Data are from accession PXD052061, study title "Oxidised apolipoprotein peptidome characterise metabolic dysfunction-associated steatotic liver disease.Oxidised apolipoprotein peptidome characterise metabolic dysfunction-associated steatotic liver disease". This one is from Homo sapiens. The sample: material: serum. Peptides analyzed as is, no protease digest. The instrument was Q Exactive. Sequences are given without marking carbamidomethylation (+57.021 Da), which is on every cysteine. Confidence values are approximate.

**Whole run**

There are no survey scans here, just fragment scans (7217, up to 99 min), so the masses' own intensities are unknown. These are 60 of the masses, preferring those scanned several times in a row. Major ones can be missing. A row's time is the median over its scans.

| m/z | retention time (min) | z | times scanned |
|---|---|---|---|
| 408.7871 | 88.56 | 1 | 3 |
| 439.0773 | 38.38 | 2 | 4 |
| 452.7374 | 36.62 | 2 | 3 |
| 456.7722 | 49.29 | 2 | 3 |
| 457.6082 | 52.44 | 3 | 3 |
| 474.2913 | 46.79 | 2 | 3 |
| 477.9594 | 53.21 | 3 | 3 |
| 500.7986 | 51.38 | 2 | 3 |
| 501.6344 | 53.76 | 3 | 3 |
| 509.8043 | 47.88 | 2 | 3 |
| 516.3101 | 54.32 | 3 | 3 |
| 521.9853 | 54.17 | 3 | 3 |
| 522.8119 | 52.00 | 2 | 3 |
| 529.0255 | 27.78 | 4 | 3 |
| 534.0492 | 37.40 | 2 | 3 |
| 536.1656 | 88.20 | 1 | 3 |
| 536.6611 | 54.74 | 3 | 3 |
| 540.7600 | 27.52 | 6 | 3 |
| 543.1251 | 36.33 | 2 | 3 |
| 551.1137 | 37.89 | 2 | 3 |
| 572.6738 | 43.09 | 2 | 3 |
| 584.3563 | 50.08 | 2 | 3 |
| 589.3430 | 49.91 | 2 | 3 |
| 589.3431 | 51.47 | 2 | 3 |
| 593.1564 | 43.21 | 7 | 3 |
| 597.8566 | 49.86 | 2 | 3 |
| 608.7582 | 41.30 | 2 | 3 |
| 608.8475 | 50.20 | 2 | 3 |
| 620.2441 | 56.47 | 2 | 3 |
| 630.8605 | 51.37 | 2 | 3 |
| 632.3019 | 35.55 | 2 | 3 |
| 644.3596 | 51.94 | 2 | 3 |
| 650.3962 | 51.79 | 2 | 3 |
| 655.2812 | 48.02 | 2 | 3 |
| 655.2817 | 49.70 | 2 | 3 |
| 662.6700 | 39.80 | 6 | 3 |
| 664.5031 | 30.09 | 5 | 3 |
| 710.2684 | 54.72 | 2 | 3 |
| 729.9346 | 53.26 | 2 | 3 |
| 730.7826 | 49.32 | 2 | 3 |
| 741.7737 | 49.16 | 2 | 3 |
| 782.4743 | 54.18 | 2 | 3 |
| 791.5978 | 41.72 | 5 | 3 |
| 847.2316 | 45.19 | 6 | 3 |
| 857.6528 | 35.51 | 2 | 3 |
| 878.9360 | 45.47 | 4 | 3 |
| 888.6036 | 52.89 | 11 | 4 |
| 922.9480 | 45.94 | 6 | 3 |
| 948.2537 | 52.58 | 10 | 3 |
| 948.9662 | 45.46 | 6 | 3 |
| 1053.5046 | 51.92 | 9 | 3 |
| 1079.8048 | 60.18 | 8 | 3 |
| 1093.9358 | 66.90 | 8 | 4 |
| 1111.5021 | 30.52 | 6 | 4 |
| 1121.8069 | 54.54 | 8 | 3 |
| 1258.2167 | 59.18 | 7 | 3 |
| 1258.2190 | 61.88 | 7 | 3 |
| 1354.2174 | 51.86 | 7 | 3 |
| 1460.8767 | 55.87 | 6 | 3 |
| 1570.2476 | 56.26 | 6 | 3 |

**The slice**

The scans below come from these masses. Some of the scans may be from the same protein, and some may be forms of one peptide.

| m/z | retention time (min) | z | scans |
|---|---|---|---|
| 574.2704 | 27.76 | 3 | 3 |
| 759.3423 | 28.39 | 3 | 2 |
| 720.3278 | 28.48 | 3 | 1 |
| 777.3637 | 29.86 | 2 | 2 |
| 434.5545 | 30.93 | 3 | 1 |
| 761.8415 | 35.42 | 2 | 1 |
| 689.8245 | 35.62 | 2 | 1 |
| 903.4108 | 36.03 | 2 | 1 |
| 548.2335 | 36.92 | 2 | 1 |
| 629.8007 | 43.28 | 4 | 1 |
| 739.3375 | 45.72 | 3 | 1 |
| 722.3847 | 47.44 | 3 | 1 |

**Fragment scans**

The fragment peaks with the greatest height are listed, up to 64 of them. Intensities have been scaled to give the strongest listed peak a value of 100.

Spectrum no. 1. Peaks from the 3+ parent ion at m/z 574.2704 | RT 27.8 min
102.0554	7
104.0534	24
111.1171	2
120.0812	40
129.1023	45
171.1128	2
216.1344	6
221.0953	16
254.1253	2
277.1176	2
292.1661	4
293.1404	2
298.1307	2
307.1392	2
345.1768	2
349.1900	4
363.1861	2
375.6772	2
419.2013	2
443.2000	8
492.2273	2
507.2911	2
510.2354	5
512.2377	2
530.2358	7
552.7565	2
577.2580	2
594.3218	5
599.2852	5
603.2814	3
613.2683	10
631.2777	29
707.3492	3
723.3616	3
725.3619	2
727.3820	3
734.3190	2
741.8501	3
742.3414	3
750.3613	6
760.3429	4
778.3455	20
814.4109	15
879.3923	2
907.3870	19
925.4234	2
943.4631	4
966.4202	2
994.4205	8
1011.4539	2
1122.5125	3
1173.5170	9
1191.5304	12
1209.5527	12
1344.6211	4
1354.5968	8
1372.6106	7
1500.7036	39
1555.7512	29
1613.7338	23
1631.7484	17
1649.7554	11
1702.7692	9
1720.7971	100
What each peak is:
221.0953 y2
349.1900 y3
599.2852 y5
727.3820 y6
814.4109 y7
943.4631 y8
443.2000 b4
530.2358 b5
631.2777 b6
778.3455 b7
907.3870 b8
994.4205 b9
1122.5125 b10
1209.5527 b11
1372.6106 b12
1500.7036 b13
1631.7484 b14
254.1253 b2-NH3
613.2683 b6-H2O
307.1392 b6-H2O^2+
760.3429 b7-H2O
552.7565 b10-H2O^2+
1191.5304 b11-H2O
1354.5968 b12-H2O
741.8501 b13-H2O^2+
742.3414 b13-NH3^2+
1613.7338 b14-H2O
603.2814 a6
879.3923 a8
966.4202 a9
1344.6211 a12
1720.7971 parent
216.1344 int SK
277.1176 int FE
292.1661 int YK
345.1768 int ESK
507.2911 int KSYK
510.2354 int SYKM
102.0554 Imm-E
104.0534 Imm-M
120.0812 Imm-F
Sequence: NRGDSTFESKSYKMA - firm
Source protein: Fibrinogen alpha chain (FGA, P02671)

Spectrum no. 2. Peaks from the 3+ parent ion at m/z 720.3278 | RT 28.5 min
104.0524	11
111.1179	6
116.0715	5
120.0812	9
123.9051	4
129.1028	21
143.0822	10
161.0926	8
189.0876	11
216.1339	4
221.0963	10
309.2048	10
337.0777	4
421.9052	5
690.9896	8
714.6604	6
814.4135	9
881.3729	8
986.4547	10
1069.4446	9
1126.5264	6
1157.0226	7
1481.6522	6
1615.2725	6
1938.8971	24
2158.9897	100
Compared with scan 1, this peptide measures about 438.17 Da heavier. Recurring here: scan 1's y2 and y7. Shifted by that mass: scan 1's b4 to 881.3729 (b8 here), b6 to 1069.4446 (b10 here), b13 to 1938.8971 (b17 here).
What each peak is:
221.0963 y2
814.4135 y7
189.0876 b2
881.3729 b8
1069.4446 b10
1938.8971 b17
161.0926 a2
714.6604 parent-NH3^3+
104.0524 Imm-M
120.0812 Imm-F
Sequence: STSYNRGDSTFESKSYKMA - good
Source protein: Fibrinogen alpha chain (FGA, P02671)

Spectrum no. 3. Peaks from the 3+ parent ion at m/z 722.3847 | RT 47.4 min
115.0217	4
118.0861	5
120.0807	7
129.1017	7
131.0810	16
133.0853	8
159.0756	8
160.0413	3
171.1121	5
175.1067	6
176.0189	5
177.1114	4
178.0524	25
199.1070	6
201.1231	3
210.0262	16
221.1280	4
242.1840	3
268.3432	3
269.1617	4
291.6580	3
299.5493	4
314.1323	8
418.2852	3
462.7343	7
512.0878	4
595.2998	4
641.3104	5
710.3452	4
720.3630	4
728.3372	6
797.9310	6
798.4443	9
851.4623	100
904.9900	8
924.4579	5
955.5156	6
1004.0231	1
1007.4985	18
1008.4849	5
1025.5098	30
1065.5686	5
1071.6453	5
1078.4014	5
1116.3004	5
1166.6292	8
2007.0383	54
What each peak is:
269.1617 y2
851.4623 y7
1065.5686 y9
1166.6292 y10
797.9310 y14^2+
904.9900 y16^2+
955.5156 y17^2+
2007.0383 y18
1004.0231 y18^2+
159.0756 b2
131.0810 a2
171.1121 int PT-CO
199.1070 int PT
201.1231 int SL
242.1840 int LK
314.1323 int PTD
641.3104 int PTDVLD
720.3630 int PELKDH
Sequence: SAPTDVLDSLTTIPELKDHL - good
Source protein: Fermitin family homolog 3 (FERMT3, Q86UX7)

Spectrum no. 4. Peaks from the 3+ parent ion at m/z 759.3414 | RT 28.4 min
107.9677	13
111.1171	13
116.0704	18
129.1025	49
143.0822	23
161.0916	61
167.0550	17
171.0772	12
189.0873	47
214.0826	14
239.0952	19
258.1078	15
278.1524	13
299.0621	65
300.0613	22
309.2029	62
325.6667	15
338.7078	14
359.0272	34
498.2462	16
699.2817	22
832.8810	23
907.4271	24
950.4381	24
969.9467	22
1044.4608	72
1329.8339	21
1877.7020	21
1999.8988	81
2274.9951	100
What each peak is:
1044.4608 y17^2+
189.0873 b2
950.4381 b16^2+
171.0772 b2-H2O
161.0916 a2
Sequence: TSTSRSRQLSLCDDYEEQT - tentative; TSSTSYNRGDSTFESKSYKM - speculative
More than one peptide fits the precursor and some of the fragments.
Source protein: Potassium voltage-gated channel subfamily V member 2 (KCNV2, Q8TDN2), if the peptide is right

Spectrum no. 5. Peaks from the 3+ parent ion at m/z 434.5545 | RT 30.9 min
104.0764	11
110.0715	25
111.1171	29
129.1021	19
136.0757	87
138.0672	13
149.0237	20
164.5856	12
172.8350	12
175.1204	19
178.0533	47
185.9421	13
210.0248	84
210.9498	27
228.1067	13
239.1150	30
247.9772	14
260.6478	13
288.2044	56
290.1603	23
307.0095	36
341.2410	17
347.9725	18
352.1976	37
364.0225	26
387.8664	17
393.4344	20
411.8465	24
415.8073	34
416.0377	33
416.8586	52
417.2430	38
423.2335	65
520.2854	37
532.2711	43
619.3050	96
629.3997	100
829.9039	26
What each peak is:
175.1204 y1
288.2044 y2
417.2430 y3
532.2711 y4
619.3050 y5
239.1150 b2
352.1976 b3
423.2335 b4
520.2854 b5
260.6478 b5^2+
110.0715 Imm-H
136.0757 Imm-Y
Sequence: THLAPYSDELR - good
Source protein: Apolipoprotein A-I (APOA1, P02647)

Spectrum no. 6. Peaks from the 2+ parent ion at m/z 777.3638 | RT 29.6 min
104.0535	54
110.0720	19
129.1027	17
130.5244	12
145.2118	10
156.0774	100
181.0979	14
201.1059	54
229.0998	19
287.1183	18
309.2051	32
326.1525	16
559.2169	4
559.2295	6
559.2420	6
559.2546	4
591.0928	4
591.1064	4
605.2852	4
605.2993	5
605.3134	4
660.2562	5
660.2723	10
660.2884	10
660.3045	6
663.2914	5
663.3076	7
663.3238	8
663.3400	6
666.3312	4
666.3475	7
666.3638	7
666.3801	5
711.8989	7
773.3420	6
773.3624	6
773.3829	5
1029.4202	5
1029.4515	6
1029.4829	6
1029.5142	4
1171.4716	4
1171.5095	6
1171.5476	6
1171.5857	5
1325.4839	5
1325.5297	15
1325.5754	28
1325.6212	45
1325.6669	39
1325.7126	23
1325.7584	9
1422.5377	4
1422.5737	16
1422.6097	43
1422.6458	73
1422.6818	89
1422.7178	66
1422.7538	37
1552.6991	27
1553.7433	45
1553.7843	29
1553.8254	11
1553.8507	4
What each peak is:
156.0774 y1
287.1183 y2
559.2295 y5
660.2723 y6
773.3624 y7
1029.4829 y9
1325.6212 y12
663.3238 y12^2+
1422.6818 y13
229.0998 b2
326.1525 b3
201.1059 a2
104.0535 Imm-M
110.0720 Imm-H
Sequence: MPPAQQQITSGQMH - firm
Source protein: Talin-1 (TLN1, Q9Y490)

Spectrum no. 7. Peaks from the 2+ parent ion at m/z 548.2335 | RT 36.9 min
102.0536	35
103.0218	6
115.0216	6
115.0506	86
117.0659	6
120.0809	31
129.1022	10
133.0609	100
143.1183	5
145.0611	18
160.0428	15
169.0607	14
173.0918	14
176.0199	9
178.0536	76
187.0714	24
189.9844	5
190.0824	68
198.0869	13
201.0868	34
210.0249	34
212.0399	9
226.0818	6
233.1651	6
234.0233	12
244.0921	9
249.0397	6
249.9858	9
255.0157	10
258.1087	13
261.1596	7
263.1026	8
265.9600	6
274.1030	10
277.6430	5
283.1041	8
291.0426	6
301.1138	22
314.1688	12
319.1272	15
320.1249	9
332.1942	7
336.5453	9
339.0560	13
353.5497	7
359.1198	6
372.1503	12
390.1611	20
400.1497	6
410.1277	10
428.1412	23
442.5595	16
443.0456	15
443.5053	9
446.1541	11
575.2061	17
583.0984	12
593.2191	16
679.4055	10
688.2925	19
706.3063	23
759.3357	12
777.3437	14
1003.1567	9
What each peak is:
133.0609 y2
190.0824 y3
319.1272 y4
390.1611 y5
145.0611 b2
274.1030 b3
446.1541 b5
593.2191 b6
706.3063 b7
777.3437 b8
115.0506 y2-H2O
301.1138 y4-H2O
372.1503 y5-H2O
428.1412 b5-H2O
575.2061 b6-H2O
688.2925 b7-H2O
759.3357 b8-H2O
117.0659 a2
226.0818 int GEG-H2O
244.0921 int GEG
258.1087 int AEG
314.1688 int LAE
320.1249 int GDF
359.1198 int GEGD
102.0536 Imm-E
120.0809 Imm-F
Sequence: SGEGDFLAEGGG - firm
Source protein: Fibrinogen alpha chain (FGA, P02671)

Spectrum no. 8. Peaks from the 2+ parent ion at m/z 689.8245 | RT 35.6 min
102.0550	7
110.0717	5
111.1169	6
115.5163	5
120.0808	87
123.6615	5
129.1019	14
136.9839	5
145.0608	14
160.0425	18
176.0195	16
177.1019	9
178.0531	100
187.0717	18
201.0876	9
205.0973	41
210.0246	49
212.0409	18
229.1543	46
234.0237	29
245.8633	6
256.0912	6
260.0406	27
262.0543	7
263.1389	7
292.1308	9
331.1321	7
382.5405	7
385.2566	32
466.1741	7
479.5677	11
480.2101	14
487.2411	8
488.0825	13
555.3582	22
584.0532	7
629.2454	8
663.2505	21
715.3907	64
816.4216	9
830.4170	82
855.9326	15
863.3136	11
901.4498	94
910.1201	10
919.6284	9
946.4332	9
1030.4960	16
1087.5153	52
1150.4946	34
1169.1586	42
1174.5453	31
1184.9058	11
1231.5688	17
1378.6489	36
What each peak is:
229.1543 y2
385.2566 y3
555.3582 y5
715.3907 y6
830.4170 y7
901.4498 y8
1030.4960 y9
1087.5153 y10
1174.5453 y11
1231.5688 y12
205.0973 b2
292.1308 b3
1150.4946 b11
177.1019 a2
145.0608 int GS
187.0717 int GE
201.0876 int EA
487.2411 int CGLR
102.0550 Imm-E
120.0808 Imm-F
Sequence: FGSGEADCGLRPL - firm
Source protein: Prothrombin (F2, P00734)

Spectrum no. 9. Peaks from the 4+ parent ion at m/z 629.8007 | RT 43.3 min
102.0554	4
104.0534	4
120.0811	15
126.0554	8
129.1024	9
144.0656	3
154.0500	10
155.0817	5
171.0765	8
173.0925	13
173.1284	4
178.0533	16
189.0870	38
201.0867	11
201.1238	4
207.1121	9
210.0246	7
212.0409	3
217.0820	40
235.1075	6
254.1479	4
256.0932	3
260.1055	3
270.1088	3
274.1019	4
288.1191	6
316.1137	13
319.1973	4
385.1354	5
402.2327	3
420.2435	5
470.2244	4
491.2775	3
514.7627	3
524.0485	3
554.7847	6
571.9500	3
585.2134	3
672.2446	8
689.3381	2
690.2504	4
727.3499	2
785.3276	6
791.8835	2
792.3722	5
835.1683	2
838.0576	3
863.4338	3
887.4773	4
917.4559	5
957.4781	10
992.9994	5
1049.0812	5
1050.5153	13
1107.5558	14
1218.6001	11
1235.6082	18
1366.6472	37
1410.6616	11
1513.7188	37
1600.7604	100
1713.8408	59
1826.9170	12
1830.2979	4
What each peak is:
319.1973 y3
420.2435 y4
491.2775 y5
887.4773 y8
1107.5558 y10
1235.6082 y11
1366.6472 y12
1513.7188 y13
1600.7604 y14
1713.8408 y15
571.9500 y15^3+
1826.9170 y16
957.4781 y17^2+
992.9994 y18^2+
1050.5153 y19^2+
217.0820 b2
288.1191 b3
690.2504 b7
173.0925 y2-H2O
402.2327 y4-H2O
1218.6001 y11-NH3
791.8835 y14-H2O^2+
792.3722 y14-NH3^2+
270.1088 b3-H2O
585.2134 b6-H2O
672.2446 b7-H2O
785.3276 b8-H2O
189.0870 a2
173.1284 int SL-CO
201.0867 int EA
201.1238 int SL
207.1121 int SF-CO
235.1075 int SF
256.0932 int DAS-H2O
260.1055 int MQ
274.1019 int DAS
316.1137 int AED
102.0554 Imm-E
104.0534 Imm-M
120.0811 Imm-F
Sequence: SEAEDASLLSFMQGYMKHATKTA - firm
Source protein: Apolipoprotein C-III (APOC3, P02656)

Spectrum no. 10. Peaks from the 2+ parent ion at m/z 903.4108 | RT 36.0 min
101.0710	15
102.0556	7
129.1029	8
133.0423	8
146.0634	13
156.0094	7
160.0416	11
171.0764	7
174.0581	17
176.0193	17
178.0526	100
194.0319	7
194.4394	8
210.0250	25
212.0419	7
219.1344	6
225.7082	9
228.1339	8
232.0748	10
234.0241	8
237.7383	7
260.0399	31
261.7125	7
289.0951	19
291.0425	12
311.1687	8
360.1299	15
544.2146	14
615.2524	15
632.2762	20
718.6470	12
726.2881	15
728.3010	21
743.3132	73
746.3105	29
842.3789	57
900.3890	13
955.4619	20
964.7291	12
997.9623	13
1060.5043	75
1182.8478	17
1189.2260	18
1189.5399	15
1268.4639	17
What each peak is:
219.1344 y2
1060.5043 y10
1189.5399 y11
232.0748 b2
360.1299 b3
746.3105 b7
900.3890 b9
728.3010 b7-H2O
544.2146 int PGCTQ
615.2524 int PGCTQA
101.0710 Imm-Q
102.0556 Imm-E
133.0423 Imm-C(cam)
Sequence: ACQSLGEPGCTQAQVLS - good
Source protein: Talin-1 (TLN1, Q9Y490)

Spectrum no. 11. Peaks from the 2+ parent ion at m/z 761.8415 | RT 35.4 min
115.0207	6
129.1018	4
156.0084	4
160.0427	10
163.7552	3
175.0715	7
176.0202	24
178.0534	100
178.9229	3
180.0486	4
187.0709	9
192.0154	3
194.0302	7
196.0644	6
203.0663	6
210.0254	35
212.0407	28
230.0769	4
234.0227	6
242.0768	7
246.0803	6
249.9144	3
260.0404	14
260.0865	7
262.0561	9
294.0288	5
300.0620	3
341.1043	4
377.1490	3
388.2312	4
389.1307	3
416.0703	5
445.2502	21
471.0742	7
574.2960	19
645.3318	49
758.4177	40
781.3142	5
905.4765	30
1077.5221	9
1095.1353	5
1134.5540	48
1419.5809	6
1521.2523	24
What each peak is:
388.2312 y4
445.2502 y5
1077.5221 y11
1134.5540 y12
203.0663 b2
260.0865 b3
389.1307 b4
242.0768 b3-H2O
175.0715 a2
Sequence: DSGEGDFLAEGGGVRG - good
Source protein: Fibrinogen alpha chain (FGA, P02671)

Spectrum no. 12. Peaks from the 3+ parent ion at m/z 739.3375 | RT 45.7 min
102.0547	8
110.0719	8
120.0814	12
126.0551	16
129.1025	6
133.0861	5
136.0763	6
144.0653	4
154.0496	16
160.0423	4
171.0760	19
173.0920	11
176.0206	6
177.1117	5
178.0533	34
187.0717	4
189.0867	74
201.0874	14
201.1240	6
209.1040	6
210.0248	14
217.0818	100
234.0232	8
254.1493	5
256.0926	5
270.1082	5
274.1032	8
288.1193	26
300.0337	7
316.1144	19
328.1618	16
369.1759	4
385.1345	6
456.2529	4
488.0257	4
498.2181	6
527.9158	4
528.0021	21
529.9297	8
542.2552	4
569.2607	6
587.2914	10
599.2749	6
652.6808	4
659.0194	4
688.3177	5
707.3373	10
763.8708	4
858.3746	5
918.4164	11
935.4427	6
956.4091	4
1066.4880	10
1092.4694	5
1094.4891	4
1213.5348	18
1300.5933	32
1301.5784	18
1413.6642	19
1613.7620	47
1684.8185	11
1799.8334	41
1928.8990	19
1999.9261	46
Compared with scan 9, the neutral mass is about 300.18 Da lighter. The peaks in common include that scan's b2 and b3. Moved by the same mass: scan 9's y8 to 587.2914 (y5 here), y11 to 935.4427 (y8 here), y12 to 1066.4880 (y9 here), y13 to 1213.5348 (y10 here), y14 to 1300.5933 (y11 here).
What each peak is:
328.1618 y3
456.2529 y4
587.2914 y5
935.4427 y8
1066.4880 y9
1213.5348 y10
1300.5933 y11
1413.6642 y12
707.3373 y12^2+
763.8708 y13^2+
1613.7620 y14
1684.8185 y15
1799.8334 y16
1928.8990 y17
1999.9261 y18
217.0818 b2
288.1193 b3
102.0547 y1-H2O
173.0920 y2-H2O
918.4164 y8-NH3
270.1082 b3-H2O
189.0867 a2
187.0717 int DA
201.0874 int EA
201.1240 int SL
209.1040 int HA
256.0926 int DAS-H2O
274.1032 int DAS
316.1144 int AED
110.0719 Imm-H
120.0814 Imm-F
136.0763 Imm-Y
Sequence: SEAEDASLLSFMQGYMKHAT - firm
Source protein: Apolipoprotein C-III (APOC3, P02656)

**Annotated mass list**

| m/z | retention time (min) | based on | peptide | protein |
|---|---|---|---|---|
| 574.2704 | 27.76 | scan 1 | NRGDSTFESKSYKMA | FGA |
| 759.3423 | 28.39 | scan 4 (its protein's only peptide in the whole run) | TSTSRSRQLSLCDDYEEQT (uncertain) | KCNV2, if the peptide is right (rests on one peptide) |
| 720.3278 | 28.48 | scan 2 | STSYNRGDSTFESKSYKMA | FGA |
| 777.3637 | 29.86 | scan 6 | MPPAQQQITSGQMH | TLN1 |
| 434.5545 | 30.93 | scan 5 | THLAPYSDELR | APOA1 |
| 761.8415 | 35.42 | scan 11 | DSGEGDFLAEGGGVRG | FGA |
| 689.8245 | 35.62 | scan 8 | FGSGEADCGLRPL | F2 |
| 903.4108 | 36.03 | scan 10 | ACQSLGEPGCTQAQVLS | TLN1 |
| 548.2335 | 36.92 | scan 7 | SGEGDFLAEGGG | FGA |
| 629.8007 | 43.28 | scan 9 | SEAEDASLLSFMQGYMKHATKTA | APOC3 |
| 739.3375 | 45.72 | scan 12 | SEAEDASLLSFMQGYMKHAT | APOC3 |
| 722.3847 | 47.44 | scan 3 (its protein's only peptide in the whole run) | SAPTDVLDSLTTIPELKDHL | FERMT3 (rests on one peptide) |

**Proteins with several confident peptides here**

- Scans 1, 2, 7 and 11: 4 peptides of Fibrinogen alpha chain (FGA, P02671). These scans cover residues 21-36 and 586-604 of its 866 residues.
- Scans 6 and 10: 2 peptides of Talin-1 (TLN1, Q9Y490). These scans cover residues 468-481 and 1477-1493 of its 2541 residues.
- Scans 9 and 12: 2 peptides of Apolipoprotein C-III (APOC3, P02656). These scans cover residues 21-43 of its 99 residues.